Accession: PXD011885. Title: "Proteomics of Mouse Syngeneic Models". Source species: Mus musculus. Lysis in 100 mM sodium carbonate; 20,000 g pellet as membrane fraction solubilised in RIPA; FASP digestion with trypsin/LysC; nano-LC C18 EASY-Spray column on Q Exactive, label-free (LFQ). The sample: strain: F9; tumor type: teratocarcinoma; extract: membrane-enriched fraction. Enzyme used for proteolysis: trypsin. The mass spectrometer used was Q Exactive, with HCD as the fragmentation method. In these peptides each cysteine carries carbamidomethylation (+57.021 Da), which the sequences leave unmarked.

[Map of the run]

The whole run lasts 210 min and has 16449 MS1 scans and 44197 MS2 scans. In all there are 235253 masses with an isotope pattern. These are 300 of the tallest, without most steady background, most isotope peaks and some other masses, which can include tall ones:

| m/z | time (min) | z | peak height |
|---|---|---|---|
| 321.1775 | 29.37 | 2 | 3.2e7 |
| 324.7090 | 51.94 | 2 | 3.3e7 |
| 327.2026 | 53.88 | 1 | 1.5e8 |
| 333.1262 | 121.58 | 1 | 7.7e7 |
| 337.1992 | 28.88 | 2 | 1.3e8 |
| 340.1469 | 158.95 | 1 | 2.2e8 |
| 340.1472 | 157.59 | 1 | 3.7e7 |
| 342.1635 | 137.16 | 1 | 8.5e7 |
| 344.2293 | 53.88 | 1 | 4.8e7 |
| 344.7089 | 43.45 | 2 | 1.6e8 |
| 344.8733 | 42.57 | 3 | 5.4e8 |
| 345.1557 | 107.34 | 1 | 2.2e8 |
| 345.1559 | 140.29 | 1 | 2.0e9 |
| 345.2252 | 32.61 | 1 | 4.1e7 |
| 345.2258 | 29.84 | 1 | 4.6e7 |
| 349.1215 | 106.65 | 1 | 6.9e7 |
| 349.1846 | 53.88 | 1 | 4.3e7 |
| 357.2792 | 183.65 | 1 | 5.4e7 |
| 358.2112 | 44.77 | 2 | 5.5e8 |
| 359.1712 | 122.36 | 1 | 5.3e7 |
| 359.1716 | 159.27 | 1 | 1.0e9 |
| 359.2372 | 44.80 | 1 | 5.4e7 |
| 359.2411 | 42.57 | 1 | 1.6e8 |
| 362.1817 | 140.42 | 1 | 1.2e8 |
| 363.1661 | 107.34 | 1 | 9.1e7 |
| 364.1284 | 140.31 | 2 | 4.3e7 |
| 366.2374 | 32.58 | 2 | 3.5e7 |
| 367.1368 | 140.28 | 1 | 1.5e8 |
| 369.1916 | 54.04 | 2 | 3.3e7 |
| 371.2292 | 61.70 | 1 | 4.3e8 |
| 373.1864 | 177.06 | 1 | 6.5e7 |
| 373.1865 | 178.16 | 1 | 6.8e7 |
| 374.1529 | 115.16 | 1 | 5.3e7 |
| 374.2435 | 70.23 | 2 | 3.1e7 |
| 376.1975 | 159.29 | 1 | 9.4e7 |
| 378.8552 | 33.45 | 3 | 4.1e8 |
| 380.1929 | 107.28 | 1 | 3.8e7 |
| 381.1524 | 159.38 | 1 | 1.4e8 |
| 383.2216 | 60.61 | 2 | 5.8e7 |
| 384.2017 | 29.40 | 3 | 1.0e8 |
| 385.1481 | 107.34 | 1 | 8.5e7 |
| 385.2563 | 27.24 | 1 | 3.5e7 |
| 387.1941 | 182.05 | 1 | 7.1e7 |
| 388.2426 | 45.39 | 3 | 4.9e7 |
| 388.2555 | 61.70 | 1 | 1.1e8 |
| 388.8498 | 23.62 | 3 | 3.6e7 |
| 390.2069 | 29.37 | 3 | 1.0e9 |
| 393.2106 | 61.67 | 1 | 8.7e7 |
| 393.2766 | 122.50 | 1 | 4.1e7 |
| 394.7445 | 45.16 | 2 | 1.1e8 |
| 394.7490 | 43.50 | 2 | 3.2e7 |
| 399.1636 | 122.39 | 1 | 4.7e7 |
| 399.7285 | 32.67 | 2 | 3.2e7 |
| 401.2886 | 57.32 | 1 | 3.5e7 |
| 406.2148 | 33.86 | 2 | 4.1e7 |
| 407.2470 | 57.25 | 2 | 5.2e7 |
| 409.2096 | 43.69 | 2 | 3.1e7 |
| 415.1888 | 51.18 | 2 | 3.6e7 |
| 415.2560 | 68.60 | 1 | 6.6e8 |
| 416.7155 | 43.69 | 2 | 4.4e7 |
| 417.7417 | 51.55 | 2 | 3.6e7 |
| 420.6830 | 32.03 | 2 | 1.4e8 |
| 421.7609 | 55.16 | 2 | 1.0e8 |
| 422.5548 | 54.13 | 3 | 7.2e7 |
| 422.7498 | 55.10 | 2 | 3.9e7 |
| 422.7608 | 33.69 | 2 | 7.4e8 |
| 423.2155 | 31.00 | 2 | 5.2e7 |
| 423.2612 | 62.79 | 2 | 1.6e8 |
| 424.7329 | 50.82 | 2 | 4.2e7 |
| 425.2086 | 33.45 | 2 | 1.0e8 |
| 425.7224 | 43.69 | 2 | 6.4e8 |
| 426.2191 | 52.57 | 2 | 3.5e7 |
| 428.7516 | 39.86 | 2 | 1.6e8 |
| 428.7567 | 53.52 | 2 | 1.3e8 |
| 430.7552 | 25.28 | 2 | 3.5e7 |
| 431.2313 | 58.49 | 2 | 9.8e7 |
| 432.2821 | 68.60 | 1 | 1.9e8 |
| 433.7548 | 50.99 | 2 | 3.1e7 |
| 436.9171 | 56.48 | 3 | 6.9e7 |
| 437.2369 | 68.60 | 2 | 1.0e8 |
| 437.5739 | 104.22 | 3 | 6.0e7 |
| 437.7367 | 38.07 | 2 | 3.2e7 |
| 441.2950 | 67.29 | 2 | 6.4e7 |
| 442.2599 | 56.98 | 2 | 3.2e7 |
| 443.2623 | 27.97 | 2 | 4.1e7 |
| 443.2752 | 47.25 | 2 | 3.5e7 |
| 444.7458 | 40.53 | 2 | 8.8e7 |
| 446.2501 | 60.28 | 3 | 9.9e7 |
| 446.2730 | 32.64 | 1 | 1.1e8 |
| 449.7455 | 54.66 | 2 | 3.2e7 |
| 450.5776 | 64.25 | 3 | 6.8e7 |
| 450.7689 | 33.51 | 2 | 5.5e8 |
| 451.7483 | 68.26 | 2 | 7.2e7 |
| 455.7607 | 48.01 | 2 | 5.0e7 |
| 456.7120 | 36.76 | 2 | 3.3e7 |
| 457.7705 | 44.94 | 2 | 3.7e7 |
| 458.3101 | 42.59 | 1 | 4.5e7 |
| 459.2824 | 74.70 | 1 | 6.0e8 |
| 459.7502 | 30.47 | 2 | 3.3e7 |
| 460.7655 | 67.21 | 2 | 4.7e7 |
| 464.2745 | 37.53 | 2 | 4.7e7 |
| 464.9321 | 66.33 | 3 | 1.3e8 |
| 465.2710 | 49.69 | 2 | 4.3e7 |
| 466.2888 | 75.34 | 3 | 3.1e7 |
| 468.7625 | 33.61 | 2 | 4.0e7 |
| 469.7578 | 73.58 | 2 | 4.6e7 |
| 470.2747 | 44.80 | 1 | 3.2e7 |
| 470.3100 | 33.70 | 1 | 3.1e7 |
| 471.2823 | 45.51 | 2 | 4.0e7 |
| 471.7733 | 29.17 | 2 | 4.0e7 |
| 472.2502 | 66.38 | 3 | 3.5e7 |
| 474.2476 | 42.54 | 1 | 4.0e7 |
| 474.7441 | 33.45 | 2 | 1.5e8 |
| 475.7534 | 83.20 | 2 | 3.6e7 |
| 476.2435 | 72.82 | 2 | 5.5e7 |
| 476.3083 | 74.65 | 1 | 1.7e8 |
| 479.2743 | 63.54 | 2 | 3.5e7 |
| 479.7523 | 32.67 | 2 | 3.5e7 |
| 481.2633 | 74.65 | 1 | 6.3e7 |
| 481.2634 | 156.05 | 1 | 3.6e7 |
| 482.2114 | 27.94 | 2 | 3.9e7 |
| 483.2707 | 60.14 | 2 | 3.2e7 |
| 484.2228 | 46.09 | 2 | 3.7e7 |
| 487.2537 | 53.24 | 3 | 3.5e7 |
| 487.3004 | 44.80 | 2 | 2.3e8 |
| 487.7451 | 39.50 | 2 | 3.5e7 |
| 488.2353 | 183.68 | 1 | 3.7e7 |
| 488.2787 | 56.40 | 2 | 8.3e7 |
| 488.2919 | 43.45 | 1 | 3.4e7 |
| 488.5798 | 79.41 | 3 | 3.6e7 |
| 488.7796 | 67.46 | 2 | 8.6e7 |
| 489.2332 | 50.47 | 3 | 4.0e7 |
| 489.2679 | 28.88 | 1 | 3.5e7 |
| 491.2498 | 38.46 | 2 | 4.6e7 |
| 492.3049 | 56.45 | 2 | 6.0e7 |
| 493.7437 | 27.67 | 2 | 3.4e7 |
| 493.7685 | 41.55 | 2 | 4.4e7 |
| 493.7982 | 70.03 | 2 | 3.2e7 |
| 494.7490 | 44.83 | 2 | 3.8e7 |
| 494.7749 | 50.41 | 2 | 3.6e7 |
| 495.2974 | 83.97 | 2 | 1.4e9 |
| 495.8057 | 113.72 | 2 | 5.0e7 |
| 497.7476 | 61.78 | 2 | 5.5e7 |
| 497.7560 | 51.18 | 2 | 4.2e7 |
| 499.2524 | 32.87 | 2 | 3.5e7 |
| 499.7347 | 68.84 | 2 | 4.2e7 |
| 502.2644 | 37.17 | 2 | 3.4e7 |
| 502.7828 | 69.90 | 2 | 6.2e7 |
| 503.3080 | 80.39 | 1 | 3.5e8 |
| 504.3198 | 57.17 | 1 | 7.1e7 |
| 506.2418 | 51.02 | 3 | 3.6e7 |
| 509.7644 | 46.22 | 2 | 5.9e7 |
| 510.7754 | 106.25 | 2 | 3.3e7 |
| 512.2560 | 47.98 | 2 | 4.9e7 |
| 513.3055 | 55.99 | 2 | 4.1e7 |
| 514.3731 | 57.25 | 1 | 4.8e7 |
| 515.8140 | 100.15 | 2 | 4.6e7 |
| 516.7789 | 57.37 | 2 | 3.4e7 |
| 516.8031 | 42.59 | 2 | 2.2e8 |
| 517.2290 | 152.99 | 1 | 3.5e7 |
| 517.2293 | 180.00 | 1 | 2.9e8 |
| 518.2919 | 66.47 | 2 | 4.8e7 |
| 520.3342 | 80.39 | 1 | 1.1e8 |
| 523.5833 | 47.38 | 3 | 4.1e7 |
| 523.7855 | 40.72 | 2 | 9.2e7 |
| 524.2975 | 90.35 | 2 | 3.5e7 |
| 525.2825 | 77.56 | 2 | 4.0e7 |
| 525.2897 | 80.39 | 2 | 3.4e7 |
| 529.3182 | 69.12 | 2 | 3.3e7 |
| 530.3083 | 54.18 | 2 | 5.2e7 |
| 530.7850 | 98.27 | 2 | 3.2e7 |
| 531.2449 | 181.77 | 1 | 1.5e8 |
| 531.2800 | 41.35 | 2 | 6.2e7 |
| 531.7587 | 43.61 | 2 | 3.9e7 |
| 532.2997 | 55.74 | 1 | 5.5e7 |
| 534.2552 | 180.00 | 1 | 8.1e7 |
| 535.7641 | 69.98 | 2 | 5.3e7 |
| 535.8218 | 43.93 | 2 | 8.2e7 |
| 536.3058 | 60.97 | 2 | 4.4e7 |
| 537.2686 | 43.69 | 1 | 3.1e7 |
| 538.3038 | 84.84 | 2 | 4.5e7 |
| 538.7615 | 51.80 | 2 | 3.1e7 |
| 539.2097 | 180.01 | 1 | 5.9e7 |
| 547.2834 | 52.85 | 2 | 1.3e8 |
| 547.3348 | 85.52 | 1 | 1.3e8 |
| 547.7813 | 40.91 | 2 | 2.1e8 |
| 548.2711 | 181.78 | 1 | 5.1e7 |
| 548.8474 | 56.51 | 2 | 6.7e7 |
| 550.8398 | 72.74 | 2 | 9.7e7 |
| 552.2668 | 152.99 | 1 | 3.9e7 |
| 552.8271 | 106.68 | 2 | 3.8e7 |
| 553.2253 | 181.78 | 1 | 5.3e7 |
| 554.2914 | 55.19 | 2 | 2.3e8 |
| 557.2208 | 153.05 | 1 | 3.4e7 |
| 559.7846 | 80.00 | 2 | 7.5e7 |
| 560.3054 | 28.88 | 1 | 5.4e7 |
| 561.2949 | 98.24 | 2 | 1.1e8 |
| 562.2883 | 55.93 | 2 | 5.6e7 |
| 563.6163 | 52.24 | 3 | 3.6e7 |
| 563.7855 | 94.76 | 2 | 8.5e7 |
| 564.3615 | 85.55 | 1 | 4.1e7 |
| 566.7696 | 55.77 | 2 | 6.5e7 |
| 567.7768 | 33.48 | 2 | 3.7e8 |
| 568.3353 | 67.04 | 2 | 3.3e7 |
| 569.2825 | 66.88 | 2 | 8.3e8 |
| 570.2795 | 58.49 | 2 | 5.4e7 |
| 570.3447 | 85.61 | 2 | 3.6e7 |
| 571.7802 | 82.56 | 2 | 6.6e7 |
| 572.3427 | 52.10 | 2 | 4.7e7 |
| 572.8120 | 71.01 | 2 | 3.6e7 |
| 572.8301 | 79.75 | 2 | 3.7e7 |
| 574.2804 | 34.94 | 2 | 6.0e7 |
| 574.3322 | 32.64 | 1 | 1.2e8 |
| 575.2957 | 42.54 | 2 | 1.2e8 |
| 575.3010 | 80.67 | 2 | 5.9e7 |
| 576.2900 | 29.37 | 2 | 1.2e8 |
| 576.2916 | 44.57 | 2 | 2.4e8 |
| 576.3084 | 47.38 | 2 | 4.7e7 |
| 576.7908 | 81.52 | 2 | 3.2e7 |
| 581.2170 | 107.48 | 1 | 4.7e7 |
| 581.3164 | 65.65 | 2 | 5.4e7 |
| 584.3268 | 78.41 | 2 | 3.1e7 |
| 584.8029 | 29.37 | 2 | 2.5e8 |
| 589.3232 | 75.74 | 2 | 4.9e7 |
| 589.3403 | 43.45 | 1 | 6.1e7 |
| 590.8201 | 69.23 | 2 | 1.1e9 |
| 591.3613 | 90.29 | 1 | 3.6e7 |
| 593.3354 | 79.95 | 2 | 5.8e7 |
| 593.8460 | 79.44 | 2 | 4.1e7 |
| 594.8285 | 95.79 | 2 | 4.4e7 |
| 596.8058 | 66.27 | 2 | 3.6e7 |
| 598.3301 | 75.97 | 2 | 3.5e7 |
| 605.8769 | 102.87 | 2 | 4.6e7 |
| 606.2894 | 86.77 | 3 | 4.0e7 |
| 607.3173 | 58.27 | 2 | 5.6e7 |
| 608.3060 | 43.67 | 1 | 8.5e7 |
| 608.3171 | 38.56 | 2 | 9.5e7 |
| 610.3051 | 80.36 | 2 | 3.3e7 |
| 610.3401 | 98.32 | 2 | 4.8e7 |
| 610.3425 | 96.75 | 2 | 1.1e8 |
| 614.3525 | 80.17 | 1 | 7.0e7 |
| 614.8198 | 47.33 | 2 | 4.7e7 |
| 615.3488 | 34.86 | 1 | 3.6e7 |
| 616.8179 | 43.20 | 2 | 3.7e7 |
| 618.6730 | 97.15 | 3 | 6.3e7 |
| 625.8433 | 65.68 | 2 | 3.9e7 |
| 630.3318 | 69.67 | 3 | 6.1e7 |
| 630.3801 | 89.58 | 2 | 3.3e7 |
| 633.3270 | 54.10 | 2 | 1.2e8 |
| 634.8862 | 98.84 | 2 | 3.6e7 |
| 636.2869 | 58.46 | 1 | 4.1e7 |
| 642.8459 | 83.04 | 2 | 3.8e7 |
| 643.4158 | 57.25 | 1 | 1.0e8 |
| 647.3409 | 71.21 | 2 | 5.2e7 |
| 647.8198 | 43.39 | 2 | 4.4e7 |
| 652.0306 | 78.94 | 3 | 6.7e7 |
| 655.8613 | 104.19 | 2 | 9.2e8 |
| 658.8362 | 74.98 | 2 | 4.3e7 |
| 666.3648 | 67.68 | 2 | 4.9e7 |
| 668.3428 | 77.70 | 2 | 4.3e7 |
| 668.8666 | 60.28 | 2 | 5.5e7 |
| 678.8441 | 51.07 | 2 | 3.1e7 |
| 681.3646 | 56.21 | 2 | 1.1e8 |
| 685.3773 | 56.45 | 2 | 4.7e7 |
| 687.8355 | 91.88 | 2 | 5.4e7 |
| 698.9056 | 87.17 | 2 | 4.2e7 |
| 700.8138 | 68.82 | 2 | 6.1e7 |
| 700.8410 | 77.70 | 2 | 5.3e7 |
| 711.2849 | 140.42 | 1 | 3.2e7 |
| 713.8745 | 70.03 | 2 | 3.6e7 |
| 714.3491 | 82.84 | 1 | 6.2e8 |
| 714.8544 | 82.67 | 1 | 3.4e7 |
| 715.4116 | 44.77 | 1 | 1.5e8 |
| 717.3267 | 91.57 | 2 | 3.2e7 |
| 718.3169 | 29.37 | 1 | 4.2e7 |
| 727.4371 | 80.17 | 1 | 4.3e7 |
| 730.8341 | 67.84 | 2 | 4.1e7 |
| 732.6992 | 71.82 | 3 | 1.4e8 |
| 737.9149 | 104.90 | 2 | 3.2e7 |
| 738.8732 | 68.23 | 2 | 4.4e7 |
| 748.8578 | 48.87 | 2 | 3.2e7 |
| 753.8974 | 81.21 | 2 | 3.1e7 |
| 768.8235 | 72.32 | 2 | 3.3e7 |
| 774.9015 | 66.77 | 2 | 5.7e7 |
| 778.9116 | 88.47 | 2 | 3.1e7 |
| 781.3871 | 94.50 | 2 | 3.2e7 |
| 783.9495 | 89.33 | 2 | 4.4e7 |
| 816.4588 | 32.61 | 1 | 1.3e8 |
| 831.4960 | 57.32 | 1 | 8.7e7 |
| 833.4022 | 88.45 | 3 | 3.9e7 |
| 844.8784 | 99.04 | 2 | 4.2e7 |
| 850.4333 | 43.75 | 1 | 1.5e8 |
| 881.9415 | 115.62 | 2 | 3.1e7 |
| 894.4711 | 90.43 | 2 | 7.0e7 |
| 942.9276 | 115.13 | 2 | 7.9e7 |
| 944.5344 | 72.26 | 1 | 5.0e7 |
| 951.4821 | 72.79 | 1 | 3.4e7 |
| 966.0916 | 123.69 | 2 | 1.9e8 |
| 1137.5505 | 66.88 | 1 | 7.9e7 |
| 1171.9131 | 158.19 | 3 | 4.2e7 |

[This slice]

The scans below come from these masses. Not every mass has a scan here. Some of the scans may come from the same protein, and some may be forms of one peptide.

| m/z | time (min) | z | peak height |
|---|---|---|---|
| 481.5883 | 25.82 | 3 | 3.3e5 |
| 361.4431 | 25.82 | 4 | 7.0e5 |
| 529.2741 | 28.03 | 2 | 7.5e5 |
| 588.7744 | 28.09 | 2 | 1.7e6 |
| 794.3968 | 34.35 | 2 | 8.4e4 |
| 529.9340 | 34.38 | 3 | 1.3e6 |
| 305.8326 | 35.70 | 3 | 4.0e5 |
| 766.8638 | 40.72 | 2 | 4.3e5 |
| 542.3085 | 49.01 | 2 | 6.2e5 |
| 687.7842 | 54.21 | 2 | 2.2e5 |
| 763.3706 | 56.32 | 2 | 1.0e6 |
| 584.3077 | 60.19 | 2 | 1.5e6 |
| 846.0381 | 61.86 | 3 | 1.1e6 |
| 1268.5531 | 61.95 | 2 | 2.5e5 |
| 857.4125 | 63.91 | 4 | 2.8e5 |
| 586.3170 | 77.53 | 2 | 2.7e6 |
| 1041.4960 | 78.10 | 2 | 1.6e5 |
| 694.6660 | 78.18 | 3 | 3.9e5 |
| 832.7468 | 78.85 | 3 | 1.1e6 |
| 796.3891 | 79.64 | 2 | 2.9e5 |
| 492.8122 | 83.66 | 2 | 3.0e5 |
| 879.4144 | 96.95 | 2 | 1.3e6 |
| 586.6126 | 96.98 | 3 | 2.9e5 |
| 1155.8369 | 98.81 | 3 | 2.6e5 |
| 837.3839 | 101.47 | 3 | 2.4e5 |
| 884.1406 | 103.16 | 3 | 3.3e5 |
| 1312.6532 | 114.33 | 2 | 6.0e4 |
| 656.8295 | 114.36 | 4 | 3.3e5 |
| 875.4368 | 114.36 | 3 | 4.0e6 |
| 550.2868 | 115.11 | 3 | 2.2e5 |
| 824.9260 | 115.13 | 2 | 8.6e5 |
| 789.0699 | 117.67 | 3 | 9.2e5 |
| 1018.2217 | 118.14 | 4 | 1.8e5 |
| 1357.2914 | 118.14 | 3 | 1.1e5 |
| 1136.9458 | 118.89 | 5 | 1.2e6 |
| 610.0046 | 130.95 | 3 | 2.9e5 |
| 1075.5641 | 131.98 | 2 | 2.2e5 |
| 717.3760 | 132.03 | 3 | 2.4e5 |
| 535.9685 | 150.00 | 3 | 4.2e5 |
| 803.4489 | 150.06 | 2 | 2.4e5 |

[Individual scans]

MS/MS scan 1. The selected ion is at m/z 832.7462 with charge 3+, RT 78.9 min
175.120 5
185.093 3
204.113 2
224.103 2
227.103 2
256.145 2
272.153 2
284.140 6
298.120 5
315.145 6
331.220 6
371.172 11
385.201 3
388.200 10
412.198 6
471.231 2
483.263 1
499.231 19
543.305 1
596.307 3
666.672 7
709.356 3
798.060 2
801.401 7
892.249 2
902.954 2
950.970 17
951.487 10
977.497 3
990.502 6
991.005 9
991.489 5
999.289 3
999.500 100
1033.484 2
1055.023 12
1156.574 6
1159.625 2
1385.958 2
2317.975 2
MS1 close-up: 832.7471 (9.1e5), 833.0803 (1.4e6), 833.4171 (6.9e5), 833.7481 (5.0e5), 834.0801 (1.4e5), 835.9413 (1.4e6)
Fragment ions:
  175.12 y1
  331.22 y2
  543.31 y4
  272.15 y4 2+
  385.20 y6 2+
  483.26 y8 2+
  596.31 y10 2+
  709.36 y12 2+
  801.40 y14 2+
  950.97 y17 2+
  999.50 y18 2+
  1156.57 y20 2+
  185.09 b2
  371.17 b3
  499.23 b4
  990.50 y18-H2O 2+
  1055.02 y19-NH3 2+
  227.10 int. PE
  256.15 int. PW-CO
  284.14 int. PW
  315.15 int. WQ
  412.20 int. PWQ
  991.01 y18-H2O 2+ isotope
Matches:
#1 SPWQPPTTPSPEPEPVPEPDRR [99%]
Source protein: a variant or close relative of Protein-glutamine gamma-glutamyltransferase K (Tgm1, Q9JLF6)

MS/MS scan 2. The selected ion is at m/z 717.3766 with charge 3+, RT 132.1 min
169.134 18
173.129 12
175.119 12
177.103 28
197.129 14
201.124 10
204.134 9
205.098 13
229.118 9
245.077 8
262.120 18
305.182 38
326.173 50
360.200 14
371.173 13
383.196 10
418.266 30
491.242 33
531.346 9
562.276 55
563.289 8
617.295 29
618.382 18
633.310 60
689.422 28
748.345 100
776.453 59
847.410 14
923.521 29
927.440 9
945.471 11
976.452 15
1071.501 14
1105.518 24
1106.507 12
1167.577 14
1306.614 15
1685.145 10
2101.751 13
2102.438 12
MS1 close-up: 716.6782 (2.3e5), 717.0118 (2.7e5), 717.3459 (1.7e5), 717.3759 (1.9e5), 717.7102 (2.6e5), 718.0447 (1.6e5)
Fragment ions:
  204.13 y2
  305.18 y3
  418.27 y4
  531.35 y5
  618.38 y6
  689.42 y7
  776.45 y8
  923.52 y9
  201.12 y4-NH3 2+
  326.17 int. PVE
  617.30 int. PGFSID
Matches:
#1 GVPVEPGFSIDEFSASILTGK [90%]
Source protein: Proteinase-activated receptor 2 (F2rl1, P55086)

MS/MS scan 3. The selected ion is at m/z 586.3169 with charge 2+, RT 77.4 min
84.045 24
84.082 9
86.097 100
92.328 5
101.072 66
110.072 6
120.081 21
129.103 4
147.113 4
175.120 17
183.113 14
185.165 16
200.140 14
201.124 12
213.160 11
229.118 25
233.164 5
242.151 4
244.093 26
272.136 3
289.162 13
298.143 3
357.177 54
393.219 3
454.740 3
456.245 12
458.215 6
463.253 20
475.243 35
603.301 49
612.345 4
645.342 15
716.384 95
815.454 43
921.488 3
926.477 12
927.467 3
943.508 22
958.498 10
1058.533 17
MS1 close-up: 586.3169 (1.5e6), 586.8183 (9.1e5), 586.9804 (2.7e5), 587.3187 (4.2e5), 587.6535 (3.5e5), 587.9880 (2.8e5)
Fragment ions:
  175.12 y1
  289.16 y2
  475.24 y3
  603.30 y4
  716.38 y5
  815.45 y6
  943.51 y7
  1058.53 y8
  229.12 b2
  357.18 b3
  456.25 b4
  272.14 y2-NH3
  458.22 y3-NH3
  926.48 y7-NH3
  201.12 a2
  185.17 int. VL-CO
  213.16 int. VL
  242.15 int. LQ
  244.09 int. DQ
  84.05 Q-NH3 immonium
  86.10 L/I immonium
  101.07 Q immonium
Matches:
#1 LDQVLQWNR [99%]
Source protein: Extended synaptotagmin-1 (Esyt1, Q3U7R1)

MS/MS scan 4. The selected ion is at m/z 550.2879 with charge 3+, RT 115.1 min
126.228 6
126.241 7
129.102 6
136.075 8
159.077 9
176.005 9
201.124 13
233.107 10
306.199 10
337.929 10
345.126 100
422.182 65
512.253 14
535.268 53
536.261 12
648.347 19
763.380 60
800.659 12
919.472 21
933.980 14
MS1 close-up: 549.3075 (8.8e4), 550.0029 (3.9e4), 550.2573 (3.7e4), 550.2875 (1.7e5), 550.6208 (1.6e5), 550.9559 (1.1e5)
Fragment ions:
  422.18 y3
  535.27 y4
  648.35 y5
  763.38 y6
  919.47 y8
  512.25 b5-H2O
  159.08 a2
  201.12 int. VT
Matches:
#1 EGMLVVTGVDLLCSR [90%]
Source protein: Protein-glutamine gamma-glutamyltransferase K (Tgm1, Q9JLF6)

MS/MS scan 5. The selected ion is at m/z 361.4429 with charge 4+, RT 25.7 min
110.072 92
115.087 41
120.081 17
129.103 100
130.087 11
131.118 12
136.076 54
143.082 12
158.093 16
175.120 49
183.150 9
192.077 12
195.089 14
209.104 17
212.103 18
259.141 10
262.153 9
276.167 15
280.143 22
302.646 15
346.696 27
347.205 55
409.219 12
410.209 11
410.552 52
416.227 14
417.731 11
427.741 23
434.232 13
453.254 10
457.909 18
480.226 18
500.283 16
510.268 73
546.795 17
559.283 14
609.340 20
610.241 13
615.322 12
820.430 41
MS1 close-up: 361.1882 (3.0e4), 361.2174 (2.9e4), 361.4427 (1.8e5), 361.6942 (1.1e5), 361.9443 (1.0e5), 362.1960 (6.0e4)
Fragment ions:
  175.12 y1
  276.17 y2
  347.21 y3
  510.27 y4
  609.34 y5
  820.43 y7
  546.80 y10 2+
  615.32 y11 2+
  410.55 y11 3+
  434.23 y12 3+
  457.91 y13 3+
  143.08 b2
  158.09 y1-NH3
  259.14 y2-NH3
  115.09 a2
  195.09 int. HG
  209.10 int. AH
  212.10 int. PN
  280.14 int. AAH
  110.07 H immonium
  136.08 Y immonium
Matches:
#1 AAAHGSKPNVYATR [90%]
Source protein: Protein-glutamine gamma-glutamyltransferase K (Tgm1, Q9JLF6)

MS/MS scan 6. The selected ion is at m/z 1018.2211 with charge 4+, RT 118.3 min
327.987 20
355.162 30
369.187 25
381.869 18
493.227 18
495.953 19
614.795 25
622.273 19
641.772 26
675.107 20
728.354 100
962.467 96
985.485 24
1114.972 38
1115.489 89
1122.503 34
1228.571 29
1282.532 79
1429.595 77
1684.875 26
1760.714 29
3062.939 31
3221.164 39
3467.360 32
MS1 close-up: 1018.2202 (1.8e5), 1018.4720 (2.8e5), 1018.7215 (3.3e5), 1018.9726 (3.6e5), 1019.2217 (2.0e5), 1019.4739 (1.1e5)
Fragment ions:
  962.47 y9
  1122.50 y10
  1282.53 y11
  641.77 y11 2+
  1429.60 y12
  1114.97 y20 2+
  369.19 b3
  985.49 b9
  1228.57 b11
  614.80 b11 2+
  728.35 b13 2+
  355.16 int. PQE
Matches:
#1 RPDLPSGFDGWQVVDATPQETSSGIFCCGPCSVESVK [90%]
Source protein: Protein-glutamine gamma-glutamyltransferase K (Tgm1, Q9JLF6)

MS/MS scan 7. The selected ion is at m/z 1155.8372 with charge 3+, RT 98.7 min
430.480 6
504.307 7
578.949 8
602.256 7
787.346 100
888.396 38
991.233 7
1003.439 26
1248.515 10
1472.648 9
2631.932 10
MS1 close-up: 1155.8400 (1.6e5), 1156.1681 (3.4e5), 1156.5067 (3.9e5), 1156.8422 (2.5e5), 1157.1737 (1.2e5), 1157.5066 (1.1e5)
Fragment ions:
  787.35 y7
  888.40 y8
  1003.44 y9
  1248.52 y11
  1472.65 b13
Matches:
#1 AVSDWIDEQEKGNSELSEAENMDTPPDDESK [60%]
#2 something unlisted [40%]
Source protein: Interleukin enhancer-binding factor 3 (Ilf3, Q9Z1X4), if the peptide is right

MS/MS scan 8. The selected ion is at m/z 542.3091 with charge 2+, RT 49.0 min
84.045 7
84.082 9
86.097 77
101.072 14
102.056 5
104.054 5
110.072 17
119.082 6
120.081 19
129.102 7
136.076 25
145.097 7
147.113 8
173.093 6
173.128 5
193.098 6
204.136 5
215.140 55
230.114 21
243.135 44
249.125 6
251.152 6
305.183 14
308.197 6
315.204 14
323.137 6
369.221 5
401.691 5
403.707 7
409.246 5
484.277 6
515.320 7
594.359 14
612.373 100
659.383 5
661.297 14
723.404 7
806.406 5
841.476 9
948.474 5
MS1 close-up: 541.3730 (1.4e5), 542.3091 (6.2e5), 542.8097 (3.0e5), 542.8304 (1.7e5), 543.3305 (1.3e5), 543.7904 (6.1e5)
Fragment ions:
  147.11 y1
  204.14 y2
  305.18 y3
  515.32 y5
  612.37 y6
  841.48 y8
  243.14 b2
  129.10 y1-H2O
  594.36 y6-H2O
  723.40 y7-NH3
  215.14 a2
  230.11 int. TQ
  308.20 int. PPI
  409.25 int. PPIT
  84.05 E-H2O immonium
  84.08 K-NH3 immonium
  86.10 L/I immonium
  101.07 Q immonium
  102.06 E immonium
Matches:
#1 LETQPPITGK [99%]
Source protein: Proteinase-activated receptor 2 (F2rl1, P55086)

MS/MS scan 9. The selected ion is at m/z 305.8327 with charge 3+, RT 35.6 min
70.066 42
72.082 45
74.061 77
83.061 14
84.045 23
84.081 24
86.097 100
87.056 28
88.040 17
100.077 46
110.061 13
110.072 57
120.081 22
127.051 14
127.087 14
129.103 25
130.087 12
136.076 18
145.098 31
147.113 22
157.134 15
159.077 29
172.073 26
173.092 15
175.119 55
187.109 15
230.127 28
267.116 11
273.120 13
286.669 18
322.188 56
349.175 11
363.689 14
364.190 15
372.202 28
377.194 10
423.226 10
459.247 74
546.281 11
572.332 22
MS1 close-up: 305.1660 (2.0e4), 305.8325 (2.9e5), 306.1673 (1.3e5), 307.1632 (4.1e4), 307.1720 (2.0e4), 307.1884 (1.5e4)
Fragment ions:
  175.12 y1
  322.19 y2
  459.25 y3
  230.13 y3 2+
  572.33 y4
  286.67 y4 2+
  372.20 y6 2+
  173.09 b2
  363.69 y6-NH3 2+
  145.10 a2
  159.08 int. TG
  172.07 int. GN
  273.12 int. TGN
  74.06 T immonium
  86.10 L/I immonium
  87.06 N immonium
  110.07 H immonium
  120.08 F immonium
Matches:
#1 ATGNLHFR [99%]
Source protein: Ceramide synthase 5 (Cers5, Q9D6K9)

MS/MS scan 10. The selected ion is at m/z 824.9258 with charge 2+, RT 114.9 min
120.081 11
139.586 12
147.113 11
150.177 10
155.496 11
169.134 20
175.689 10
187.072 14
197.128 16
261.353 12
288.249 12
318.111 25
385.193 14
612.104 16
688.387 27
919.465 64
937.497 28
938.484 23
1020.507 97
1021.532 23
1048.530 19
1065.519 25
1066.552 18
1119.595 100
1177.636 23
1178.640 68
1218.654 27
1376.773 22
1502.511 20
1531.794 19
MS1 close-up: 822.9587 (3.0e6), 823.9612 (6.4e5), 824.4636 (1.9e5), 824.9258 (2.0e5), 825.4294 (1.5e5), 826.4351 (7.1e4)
Fragment ions:
  919.47 y8
  1020.51 y9
  1119.60 y10
  1218.65 y11
  187.07 b2
  318.11 b3
Matches:
#1 EGMLVVTGVDLLCSR [90%]
Source protein: Protein-glutamine gamma-glutamyltransferase K (Tgm1, Q9JLF6)

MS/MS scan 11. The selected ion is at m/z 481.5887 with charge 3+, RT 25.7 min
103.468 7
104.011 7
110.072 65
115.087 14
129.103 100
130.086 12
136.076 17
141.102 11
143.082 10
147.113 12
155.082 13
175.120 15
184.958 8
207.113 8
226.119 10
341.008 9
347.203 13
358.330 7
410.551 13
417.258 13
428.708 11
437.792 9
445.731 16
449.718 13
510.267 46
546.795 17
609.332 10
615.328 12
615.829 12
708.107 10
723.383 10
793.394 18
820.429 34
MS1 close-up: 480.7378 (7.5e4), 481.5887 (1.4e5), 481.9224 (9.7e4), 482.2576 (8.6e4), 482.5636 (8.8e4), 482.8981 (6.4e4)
The same neutral mass as scan 5, in a different charge state and at about the same time. Shared peaks include scan 5's y1, y3, y4, y5, y7, y10 2+, y11 2+ and y11 3+.
Fragment ions:
  175.12 y1
  347.20 y3
  510.27 y4
  609.33 y5
  723.38 y6
  820.43 y7
  546.80 y10 2+
  615.33 y11 2+
  410.55 y11 3+
  143.08 b2
  115.09 a2
  110.07 H immonium
  136.08 Y immonium
  615.83 y11 2+ isotope
Matches:
#1 AAAHGSKPNVYATR [99%]
Source protein: Protein-glutamine gamma-glutamyltransferase K (Tgm1, Q9JLF6)

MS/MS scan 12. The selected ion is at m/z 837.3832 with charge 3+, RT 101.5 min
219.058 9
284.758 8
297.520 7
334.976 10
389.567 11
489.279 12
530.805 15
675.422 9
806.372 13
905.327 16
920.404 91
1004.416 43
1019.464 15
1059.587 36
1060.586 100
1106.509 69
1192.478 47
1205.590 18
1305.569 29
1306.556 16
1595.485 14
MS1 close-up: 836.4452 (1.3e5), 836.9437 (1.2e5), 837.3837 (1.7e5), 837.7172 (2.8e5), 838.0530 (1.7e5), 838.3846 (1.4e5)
Fragment ions:
  489.28 y4
  806.37 y7
  920.40 y8
  1019.46 y9
  1106.51 y10
  1205.59 y11
  1004.42 b9
  1192.48 b11
  1305.57 b12
Matches:
#1 YMN[Deamidated]GHSDVVMGLVSVNSDDLNSR [75%]
#2 something unlisted [25%]
Source protein: Cystathionine gamma-lyase (Cth, Q8VCN5), if the peptide is right

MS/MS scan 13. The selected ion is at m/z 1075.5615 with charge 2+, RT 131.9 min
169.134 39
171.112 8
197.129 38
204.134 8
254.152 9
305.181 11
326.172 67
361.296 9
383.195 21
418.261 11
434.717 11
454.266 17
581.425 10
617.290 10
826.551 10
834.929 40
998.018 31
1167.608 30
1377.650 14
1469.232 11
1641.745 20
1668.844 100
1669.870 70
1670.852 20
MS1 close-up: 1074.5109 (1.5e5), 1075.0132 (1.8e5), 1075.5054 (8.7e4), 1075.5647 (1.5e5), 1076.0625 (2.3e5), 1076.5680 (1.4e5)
The same neutral mass as scan 2, at another charge and at about the same time. The peaks in common include scan 2's y2, y3 and y4.
Fragment ions:
  204.13 y2
  305.18 y3
  418.26 y4
  1167.61 y11
  1668.84 y16
  834.93 y16 2+
  254.15 b3
  326.17 int. PVE
  383.20 int. VEPG
  617.29 int. PGFSID
Matches:
#1 GVPVEPGFSIDEFSASILTGK [90%]
Source protein: Proteinase-activated receptor 2 (F2rl1, P55086)

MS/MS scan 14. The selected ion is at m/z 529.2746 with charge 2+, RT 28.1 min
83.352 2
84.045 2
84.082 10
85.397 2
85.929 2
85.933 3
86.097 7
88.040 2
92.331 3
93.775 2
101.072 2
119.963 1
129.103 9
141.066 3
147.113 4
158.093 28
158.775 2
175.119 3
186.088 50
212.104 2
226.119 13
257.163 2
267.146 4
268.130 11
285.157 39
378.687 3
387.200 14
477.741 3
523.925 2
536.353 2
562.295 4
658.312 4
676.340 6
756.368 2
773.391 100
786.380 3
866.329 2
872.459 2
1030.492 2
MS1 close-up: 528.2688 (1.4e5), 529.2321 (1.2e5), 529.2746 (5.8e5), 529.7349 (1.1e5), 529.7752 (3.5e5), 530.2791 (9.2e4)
Fragment ions:
  175.12 y1
  562.30 y5
  676.34 y6
  773.39 y7
  387.20 y7 2+
  872.46 y8
  186.09 b2
  285.16 b3
  756.37 y7-NH3
  378.69 y7-NH3 2+
  267.15 b3-H2O
  268.13 b3-NH3
  158.09 a2
  257.16 a3
  212.10 int. PN
  84.05 Q-NH3 immonium
  101.07 Q immonium
Matches:
#1 NAVPNSTQAR [99%]
Source protein: Interferon-stimulated 20 kDa exonuclease-like 2 (Isg20l2, Q3U1G5)

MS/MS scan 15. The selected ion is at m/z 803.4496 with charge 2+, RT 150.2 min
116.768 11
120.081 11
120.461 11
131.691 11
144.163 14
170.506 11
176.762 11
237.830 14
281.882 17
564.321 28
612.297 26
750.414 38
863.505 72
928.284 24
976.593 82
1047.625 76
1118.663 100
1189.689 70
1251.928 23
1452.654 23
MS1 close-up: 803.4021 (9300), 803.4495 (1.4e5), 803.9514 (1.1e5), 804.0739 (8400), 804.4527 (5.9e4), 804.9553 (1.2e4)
Fragment ions:
  564.32 y4
  750.41 y6
  863.51 y7
  976.59 y8
  1047.63 y9
  1118.66 y10
  1189.69 y11
  612.30 b7-H2O
  120.08 F immonium
Matches:
#1 SSELAAALLSVFLER [99%]
Source protein: Extended synaptotagmin-1 (Esyt1, Q3U7R1)

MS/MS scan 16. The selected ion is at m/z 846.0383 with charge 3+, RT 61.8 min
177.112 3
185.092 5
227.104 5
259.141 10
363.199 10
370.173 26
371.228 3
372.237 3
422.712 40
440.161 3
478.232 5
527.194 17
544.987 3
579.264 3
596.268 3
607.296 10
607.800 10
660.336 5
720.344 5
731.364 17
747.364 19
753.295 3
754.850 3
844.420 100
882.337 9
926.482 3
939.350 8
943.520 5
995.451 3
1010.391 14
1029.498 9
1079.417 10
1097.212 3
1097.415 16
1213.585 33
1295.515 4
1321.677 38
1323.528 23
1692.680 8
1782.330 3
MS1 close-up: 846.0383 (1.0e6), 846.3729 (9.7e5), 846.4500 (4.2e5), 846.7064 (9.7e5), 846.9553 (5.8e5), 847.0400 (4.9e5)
Fragment ions:
  363.20 y3
  478.23 y4
  747.36 y7
  844.42 y8
  422.71 y8 2+
  1029.50 y10
  1213.59 y12
  607.30 y12 2+
  720.34 y14 2+
  440.16 b3
  527.19 b4
  753.30 b6
  882.34 b7
  939.35 b8
  1010.39 b9
  1097.42 b10
  1323.53 b12
  1692.68 b16
  259.14 y2-NH3
  754.85 y15-H2O 2+
  1079.42 b10-H2O
  185.09 int. SP
  227.10 int. PE
  370.17 int. PSGQ
  596.27 int. PEPSGQ
  607.80 y12 2+ isotope
Matches:
#1 [Acetyl]-MEHSPEEGASPEPSGQPPATDSTR [99%]
Source protein: Extended synaptotagmin-1 (Esyt1, Q3U7R1)

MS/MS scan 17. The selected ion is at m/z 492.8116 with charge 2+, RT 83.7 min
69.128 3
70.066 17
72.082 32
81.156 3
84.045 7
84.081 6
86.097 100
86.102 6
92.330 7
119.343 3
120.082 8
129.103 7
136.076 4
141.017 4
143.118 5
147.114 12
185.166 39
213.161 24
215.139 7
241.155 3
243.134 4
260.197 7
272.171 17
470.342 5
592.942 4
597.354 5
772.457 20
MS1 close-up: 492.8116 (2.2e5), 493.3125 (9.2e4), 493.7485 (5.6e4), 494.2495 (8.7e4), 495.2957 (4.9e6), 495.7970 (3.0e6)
Fragment ions: no assignments
Matches: no confident match

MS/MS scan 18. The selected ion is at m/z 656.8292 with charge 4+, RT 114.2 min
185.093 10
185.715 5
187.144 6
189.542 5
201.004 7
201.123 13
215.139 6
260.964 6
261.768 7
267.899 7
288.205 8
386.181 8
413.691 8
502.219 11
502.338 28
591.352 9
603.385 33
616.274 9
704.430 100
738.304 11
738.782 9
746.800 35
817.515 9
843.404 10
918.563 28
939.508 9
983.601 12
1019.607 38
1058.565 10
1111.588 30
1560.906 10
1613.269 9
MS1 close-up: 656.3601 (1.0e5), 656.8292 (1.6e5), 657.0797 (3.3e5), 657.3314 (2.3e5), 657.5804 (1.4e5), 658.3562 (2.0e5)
Fragment ions:
  288.21 y2
  502.34 y4
  603.39 y5
  704.43 y6
  817.52 y7
  918.56 y8
  1019.61 y9
  386.18 b3
  616.27 b5
  843.40 b7
  502.22 b8 2+
  746.80 b13 2+
  413.69 b7-NH3 2+
  187.14 int. TL-CO
  215.14 int. TL
Matches:
#1 TFHETLNCCGSNALTTLTTTILR [99%]
Source protein: CD81 antigen (Cd81, P35762)

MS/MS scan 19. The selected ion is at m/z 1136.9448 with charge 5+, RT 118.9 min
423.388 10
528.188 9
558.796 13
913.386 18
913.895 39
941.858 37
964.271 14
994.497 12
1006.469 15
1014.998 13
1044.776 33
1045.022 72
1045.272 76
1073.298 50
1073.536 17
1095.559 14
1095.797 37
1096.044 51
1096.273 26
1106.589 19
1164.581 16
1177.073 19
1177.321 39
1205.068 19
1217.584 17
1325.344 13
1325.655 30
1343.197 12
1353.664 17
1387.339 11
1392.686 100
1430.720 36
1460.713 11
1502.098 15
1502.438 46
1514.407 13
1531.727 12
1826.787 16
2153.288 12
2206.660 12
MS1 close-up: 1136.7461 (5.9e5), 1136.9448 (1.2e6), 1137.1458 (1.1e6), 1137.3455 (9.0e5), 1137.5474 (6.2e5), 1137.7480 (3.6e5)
Fragment ions: no assignments
Matches: not identified

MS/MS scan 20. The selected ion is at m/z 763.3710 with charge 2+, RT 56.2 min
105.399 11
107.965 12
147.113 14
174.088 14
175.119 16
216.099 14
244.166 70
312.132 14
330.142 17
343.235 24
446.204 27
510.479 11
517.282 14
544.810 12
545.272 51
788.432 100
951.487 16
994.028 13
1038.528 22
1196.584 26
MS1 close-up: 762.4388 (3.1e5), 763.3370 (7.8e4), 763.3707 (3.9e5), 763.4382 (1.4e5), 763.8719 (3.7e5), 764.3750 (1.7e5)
Fragment ions:
  147.11 y1
  244.17 y2
  343.24 y3
  788.43 y7
  1038.53 y9
  330.14 b3
  312.13 b3-H2O
  174.09 a2
  216.10 int. SQ
  446.20 int. YPQG
  545.27 int. PQGYV
Matches:
#1 NSQSASYPQGYVPK [99%]
Source protein: Large ribosomal subunit protein bL21m (Mrpl21, Q9D1N9)

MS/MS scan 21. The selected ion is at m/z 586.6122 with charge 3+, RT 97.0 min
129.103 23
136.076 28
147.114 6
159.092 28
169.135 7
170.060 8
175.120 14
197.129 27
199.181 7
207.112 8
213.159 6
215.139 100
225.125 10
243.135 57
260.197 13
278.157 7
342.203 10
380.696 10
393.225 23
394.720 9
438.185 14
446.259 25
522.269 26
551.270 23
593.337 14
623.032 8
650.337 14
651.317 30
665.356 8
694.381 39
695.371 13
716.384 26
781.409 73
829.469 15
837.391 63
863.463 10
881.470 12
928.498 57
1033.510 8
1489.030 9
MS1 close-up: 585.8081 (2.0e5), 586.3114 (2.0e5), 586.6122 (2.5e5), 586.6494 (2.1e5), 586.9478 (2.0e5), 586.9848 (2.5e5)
Fragment ions:
  175.12 y1
  393.23 y3
  522.27 y4
  651.32 y5
  837.39 y6
  1033.51 y8
  136.08 Y immonium
  159.09 W immonium
Matches:
#1 ATYSTNSPVWEEAFR [90%]
Source protein: Extended synaptotagmin-1 (Esyt1, Q3U7R1)

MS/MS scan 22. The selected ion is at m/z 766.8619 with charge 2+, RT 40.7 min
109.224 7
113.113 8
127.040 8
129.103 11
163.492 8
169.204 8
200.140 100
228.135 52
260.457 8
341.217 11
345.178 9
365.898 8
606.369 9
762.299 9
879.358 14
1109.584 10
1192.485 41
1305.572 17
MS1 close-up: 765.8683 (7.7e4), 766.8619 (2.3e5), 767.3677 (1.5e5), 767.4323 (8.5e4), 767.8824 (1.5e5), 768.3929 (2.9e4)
Fragment ions:
  879.36 y8
  1192.49 y11
  1305.57 y12
  228.14 b2
  341.22 b3
  129.10 y1-H2O
  200.14 a2
Matches:
#1 NIIGQQGDQSCANK [60%]
#2 something unlisted [40%]
Source protein: Replication factor C subunit 1 (Rfc1, P35601), if the peptide is right

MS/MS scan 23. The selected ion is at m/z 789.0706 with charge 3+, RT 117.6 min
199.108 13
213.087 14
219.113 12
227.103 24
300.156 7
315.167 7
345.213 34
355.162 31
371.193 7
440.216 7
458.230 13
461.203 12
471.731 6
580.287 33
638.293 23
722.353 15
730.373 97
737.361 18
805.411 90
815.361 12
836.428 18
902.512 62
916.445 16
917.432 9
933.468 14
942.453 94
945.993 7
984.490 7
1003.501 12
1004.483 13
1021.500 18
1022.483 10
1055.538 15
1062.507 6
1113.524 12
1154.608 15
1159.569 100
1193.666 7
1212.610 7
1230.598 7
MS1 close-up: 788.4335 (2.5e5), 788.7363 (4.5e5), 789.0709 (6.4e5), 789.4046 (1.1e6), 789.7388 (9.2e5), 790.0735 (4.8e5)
Fragment ions:
  345.21 y3
  805.41 y7
  933.47 y8
  1062.51 y9
  1159.57 y10
  580.29 y10 2+
  1230.60 y11
  722.35 b6
  1021.50 b9
  916.45 y8-NH3
  458.23 y8-H2O 2+
  1003.50 b9-H2O
  1004.48 b9-NH3
  199.11 int. PT
  227.10 int. PE
  300.16 int. IGE
  315.17 int. NSL
  355.16 int. PEQ
  371.19 int. GELA
  461.20 int. PSFE
Matches:
#1 YMNSLLIGELAPEQPSFEPTK selected as M+1 [90%]
Source protein: Acyl-CoA (8-3)-desaturase (Fads1, Q920L1)

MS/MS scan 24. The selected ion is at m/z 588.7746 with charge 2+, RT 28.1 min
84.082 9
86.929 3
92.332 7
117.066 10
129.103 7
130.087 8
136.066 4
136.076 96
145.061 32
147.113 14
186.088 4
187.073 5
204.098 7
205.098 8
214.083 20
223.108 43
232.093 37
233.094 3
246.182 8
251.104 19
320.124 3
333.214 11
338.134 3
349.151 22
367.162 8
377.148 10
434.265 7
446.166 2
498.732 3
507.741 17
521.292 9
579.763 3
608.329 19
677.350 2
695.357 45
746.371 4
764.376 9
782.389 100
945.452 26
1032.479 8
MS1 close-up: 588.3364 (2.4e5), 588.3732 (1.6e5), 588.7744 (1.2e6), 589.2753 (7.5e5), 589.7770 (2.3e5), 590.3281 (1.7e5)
Fragment ions:
  147.11 y1
  246.18 y2
  333.21 y3
  434.27 y4
  521.29 y5
  608.33 y6
  695.36 y7
  782.39 y8
  945.45 y9
  1032.48 y10
  145.06 b2
  232.09 b3
  129.10 y1-H2O
  130.09 y1-NH3
  677.35 y7-H2O
  764.38 y8-H2O
  507.74 y10-H2O 2+
  214.08 b3-H2O
  377.15 b4-H2O
  117.07 a2
  204.10 a3
  579.76 precursor-H2O 2+
  223.11 int. SY-CO
  233.09 int. SY-H2O
  251.10 int. SY
  320.12 int. SYS-H2O
  338.13 int. SYS
  84.08 K-NH3 immonium
  136.08 Y immonium
Matches:
#1 SGSYSSSSTSVK [99%]
Source protein: Proteinase-activated receptor 2 (F2rl1, P55086)

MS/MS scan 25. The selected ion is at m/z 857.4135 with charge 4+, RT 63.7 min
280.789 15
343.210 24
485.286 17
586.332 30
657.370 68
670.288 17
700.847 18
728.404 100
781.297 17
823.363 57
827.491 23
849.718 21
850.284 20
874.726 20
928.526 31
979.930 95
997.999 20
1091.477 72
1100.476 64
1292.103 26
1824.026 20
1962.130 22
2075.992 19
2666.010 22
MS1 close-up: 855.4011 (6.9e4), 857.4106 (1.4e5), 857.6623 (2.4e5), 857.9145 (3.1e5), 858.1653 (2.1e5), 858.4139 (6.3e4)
Fragment ions:
  343.21 y3
  485.29 y5
  586.33 y6
  657.37 y7
  728.40 y8
  928.53 y10
  823.36 b16 2+
  979.93 b19 2+
  1100.48 b22 2+
  1091.48 b22-H2O 2+
Matches:
#1 SRPPEQDGSGGDHEPVPSEPGSPTTTVAATAAAPR [90%]
Source protein: Family with sequence similarity 8, member A1 (Fam8a1, Q3URQ4)

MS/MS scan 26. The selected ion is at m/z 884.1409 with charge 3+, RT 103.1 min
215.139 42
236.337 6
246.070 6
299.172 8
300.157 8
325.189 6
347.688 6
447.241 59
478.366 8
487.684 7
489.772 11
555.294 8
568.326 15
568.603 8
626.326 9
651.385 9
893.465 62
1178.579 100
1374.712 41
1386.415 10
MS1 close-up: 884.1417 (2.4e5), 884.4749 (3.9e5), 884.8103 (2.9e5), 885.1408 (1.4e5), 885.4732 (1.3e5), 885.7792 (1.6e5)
Fragment ions:
  568.33 y5
  893.47 y8
  447.24 y8 2+
  1178.58 y11
  1374.71 y13
  299.17 b3
  555.29 b7
  626.33 b8
  325.19 int. VQP
Matches:
#1 AVQGGAAAPVVGAVQPVPGMPPMPQAPR [90%]
Source protein: U1 small nuclear ribonucleoprotein A (Snrpa, Q62189)

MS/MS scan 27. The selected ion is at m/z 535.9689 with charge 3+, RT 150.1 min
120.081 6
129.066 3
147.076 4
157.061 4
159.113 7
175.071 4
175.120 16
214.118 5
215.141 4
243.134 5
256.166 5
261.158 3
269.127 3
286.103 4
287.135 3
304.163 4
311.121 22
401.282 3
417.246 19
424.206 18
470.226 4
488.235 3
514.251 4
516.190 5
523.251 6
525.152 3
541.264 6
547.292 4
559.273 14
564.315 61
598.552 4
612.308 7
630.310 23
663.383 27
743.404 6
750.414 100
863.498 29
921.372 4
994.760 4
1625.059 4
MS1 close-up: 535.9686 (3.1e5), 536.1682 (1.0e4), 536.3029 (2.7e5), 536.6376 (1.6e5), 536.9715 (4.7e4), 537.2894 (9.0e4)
Same neutral mass as scan 15, in a different charge state and at about the same time. Recurring here: scan 15's y4, y6 and y7.
Fragment ions:
  175.12 y1
  304.16 y2
  417.25 y3
  564.32 y4
  663.38 y5
  750.41 y6
  863.50 y7
  175.07 b2
  488.24 b5
  559.27 b6
  630.31 b7
  287.14 y2-NH3
  547.29 y4-NH3
  157.06 b2-H2O
  286.10 b3-H2O
  470.23 b5-H2O
  541.26 b6-H2O
  147.08 a2
  214.12 int. AAA
  215.14 int. EL-CO
  243.13 int. EL
  256.17 int. LAA
  120.08 F immonium
Matches:
#1 SSELAAALLSVFLER [99%]
Source protein: Extended synaptotagmin-1 (Esyt1, Q3U7R1)

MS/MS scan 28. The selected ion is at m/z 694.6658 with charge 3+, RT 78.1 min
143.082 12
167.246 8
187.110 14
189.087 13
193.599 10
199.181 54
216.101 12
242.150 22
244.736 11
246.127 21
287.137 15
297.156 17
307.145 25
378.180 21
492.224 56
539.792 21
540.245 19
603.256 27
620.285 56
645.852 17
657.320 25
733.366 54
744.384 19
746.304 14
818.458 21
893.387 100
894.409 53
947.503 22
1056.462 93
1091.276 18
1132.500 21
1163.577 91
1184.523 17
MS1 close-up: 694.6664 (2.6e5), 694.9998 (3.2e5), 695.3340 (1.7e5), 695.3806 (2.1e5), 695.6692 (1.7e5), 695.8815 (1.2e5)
Fragment ions:
  307.15 y2
  378.18 y3
  492.22 y4
  620.29 y5
  733.37 y6
  893.39 y7
  1056.46 y8
  1184.52 y9
  187.11 b2
  657.32 b7
  603.26 y5-NH3
  297.16 b3-H2O
  143.08 int. AA
  242.15 int. LQ
  287.14 int. SQA
Matches:
#1 VSQAAAELQQYCIQNACK [99%]
Source protein: Guanine nucleotide-binding protein G(I)/G(S)/G(O) subunit gamma-10 (Gng10, Q9CXP8)

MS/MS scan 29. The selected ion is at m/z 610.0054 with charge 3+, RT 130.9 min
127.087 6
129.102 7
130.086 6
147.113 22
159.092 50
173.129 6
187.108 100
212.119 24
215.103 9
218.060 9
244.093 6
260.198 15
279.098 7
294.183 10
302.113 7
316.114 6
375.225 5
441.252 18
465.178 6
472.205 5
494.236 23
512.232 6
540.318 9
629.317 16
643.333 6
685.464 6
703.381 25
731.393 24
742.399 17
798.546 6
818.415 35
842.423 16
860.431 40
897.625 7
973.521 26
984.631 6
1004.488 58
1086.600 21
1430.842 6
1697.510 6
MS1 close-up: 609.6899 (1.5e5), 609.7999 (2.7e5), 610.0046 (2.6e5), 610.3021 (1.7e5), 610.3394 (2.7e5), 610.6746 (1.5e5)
Fragment ions:
  147.11 y1
  260.20 y2
  375.23 y3
  731.39 y6
  860.43 y7
  973.52 y8
  1086.60 y9
  629.32 b6
  742.40 b7
  129.10 y1-H2O
  130.09 y1-NH3
  842.42 y7-H2O
  173.13 a2
  316.11 int. AED
  472.21 int. NELD
Matches:
#1 VTAEDLILIENELDIK [99%]
Source protein: Large ribosomal subunit protein bL21m (Mrpl21, Q9D1N9)

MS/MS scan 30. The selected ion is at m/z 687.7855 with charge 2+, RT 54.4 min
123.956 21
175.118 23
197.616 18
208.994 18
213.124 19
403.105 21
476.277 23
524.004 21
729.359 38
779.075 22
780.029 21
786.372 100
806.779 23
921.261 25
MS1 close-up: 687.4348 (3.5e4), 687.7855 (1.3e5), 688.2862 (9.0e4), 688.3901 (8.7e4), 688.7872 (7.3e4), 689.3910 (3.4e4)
Fragment ions:
  175.12 y1
  729.36 y7
  786.37 y8
  403.11 b4
Matches:
#1 GDDDWGPEPSGSR [90%]
Source protein: Protein-glutamine gamma-glutamyltransferase K (Tgm1, Q9JLF6)

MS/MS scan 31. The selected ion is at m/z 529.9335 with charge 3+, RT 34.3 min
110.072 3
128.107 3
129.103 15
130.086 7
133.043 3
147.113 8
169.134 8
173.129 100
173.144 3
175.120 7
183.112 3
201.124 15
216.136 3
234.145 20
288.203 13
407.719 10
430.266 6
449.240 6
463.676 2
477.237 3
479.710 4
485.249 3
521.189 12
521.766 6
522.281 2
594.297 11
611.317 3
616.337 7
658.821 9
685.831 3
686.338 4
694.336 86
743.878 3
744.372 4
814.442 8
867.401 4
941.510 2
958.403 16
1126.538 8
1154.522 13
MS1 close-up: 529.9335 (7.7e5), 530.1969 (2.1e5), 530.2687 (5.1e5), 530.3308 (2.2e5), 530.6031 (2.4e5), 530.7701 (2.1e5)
Fragment ions:
  147.11 y1
  234.15 y2
  430.27 y4
  594.30 y10 2+
  658.82 y11 2+
  694.34 y12 2+
  743.88 y13 2+
  201.12 b2
  129.10 y1-H2O
  130.09 y1-NH3
  216.14 y2-H2O
  183.11 b2-H2O
  173.13 a2
  485.25 int. AEQR
  133.04 C(cam) immonium
  744.37 y13 2+ isotope
Matches:
#1 TVAEQRPESCPVSK [99%]
Source protein: CCAAT/enhancer-binding protein zeta (Cebpz, P53569)

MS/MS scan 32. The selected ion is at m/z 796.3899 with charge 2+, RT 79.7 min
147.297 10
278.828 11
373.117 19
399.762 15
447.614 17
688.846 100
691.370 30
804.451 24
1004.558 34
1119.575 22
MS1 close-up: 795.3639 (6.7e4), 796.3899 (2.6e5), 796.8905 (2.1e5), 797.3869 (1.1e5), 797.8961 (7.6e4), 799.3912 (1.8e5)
Fragment ions:
  691.37 y6
  804.45 y7
  1004.56 y9
  1119.58 y10
  688.85 y12 2+
  373.12 int. PCD
Matches:
#1 GSAPCDSLLSLNTEK [90%]
Source protein: Tetratricopeptide repeat domain 13 (Ttc13, A0A1L1SSC7)

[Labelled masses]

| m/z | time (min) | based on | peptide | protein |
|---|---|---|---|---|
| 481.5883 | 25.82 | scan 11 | AAAHGSKPNVYATR | Tgm1 |
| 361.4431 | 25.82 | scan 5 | AAAHGSKPNVYATR | Tgm1 |
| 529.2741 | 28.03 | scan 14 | NAVPNSTQAR | Isg20l2 |
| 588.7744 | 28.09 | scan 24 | SGSYSSSSTSVK | F2rl1 |
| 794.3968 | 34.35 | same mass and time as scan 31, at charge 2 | TVAEQRPESCPVSK | Cebpz |
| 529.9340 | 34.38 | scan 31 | TVAEQRPESCPVSK | Cebpz |
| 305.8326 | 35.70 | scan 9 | ATGNLHFR | Cers5 |
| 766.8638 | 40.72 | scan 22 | NIIGQQGDQSCANK (uncertain) | Rfc1, if the peptide is right |
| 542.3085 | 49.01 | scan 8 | LETQPPITGK | F2rl1 |
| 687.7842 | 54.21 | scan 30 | GDDDWGPEPSGSR | Tgm1 |
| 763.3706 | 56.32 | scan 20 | NSQSASYPQGYVPK | Mrpl21 |
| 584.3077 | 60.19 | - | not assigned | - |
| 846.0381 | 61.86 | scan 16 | [Acetyl]-MEHSPEEGASPEPSGQPPATDSTR | Esyt1 |
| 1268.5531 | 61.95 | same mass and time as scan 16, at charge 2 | [Acetyl]-MEHSPEEGASPEPSGQPPATDSTR | Esyt1 |
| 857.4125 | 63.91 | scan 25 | SRPPEQDGSGGDHEPVPSEPGSPTTTVAATAAAPR | Fam8a1 |
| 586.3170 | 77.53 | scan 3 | LDQVLQWNR | Esyt1 |
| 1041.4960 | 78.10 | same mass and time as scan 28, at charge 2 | VSQAAAELQQYCIQNACK | Gng10 |
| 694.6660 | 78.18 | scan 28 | VSQAAAELQQYCIQNACK | Gng10 |
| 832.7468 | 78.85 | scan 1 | SPWQPPTTPSPEPEPVPEPDRR | a variant or close relative of Tgm1 |
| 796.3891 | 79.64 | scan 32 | GSAPCDSLLSLNTEK | Ttc13 |
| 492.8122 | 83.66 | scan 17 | not assigned | - |
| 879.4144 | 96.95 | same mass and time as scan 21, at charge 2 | ATYSTNSPVWEEAFR | Esyt1 |
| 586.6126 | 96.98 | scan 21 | ATYSTNSPVWEEAFR | Esyt1 |
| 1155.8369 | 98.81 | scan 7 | AVSDWIDEQEKGNSELSEAENMDTPPDDESK (uncertain) | Ilf3, if the peptide is right |
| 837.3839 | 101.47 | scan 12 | YMN[Deamidated]GHSDVVMGLVSVNSDDLNSR (uncertain) | Cth, if the peptide is right |
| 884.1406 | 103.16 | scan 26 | AVQGGAAAPVVGAVQPVPGMPPMPQAPR | Snrpa |
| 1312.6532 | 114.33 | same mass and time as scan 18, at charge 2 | TFHETLNCCGSNALTTLTTTILR | Cd81 |
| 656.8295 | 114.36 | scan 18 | TFHETLNCCGSNALTTLTTTILR | Cd81 |
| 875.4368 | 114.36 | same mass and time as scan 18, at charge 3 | TFHETLNCCGSNALTTLTTTILR | Cd81 |
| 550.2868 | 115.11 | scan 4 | EGMLVVTGVDLLCSR | Tgm1 |
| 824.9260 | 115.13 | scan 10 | EGMLVVTGVDLLCSR | Tgm1 |
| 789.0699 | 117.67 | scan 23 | YMNSLLIGELAPEQPSFEPTK selected as M+1 | Fads1 |
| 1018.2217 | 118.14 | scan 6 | RPDLPSGFDGWQVVDATPQETSSGIFCCGPCSVESVK | Tgm1 |
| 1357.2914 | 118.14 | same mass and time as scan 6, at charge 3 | RPDLPSGFDGWQVVDATPQETSSGIFCCGPCSVESVK | Tgm1 |
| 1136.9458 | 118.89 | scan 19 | not assigned | - |
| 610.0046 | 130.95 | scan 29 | VTAEDLILIENELDIK | Mrpl21 |
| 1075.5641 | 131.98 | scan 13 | GVPVEPGFSIDEFSASILTGK | F2rl1 |
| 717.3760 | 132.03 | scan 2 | GVPVEPGFSIDEFSASILTGK | F2rl1 |
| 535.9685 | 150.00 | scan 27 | SSELAAALLSVFLER | Esyt1 |
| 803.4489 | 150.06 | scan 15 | SSELAAALLSVFLER | Esyt1 |

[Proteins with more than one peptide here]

- Scans 1, 4, 5, 6, 10, 11 and 30: 5 peptides of Protein-glutamine gamma-glutamyltransferase K (Tgm1, Q9JLF6) or of its close relatives.
- Scans 2, 8, 13 and 24: 3 peptides of Proteinase-activated receptor 2 (F2rl1, P55086). These scans cover residues 44-74 and 385-396 of its 399 residues.
- Scans 3, 15, 16, 21 and 27: 4 peptides of Extended synaptotagmin-1 (Esyt1, Q3U7R1). These scans cover residues 1-24, 448-456, 506-520 and 779-793 of its 1092 residues.
- Scans 20 and 29: 2 peptides of Large ribosomal subunit protein bL21m (Mrpl21, Q9D1N9). These scans cover residues 44-57 and 112-127 of its 209 residues.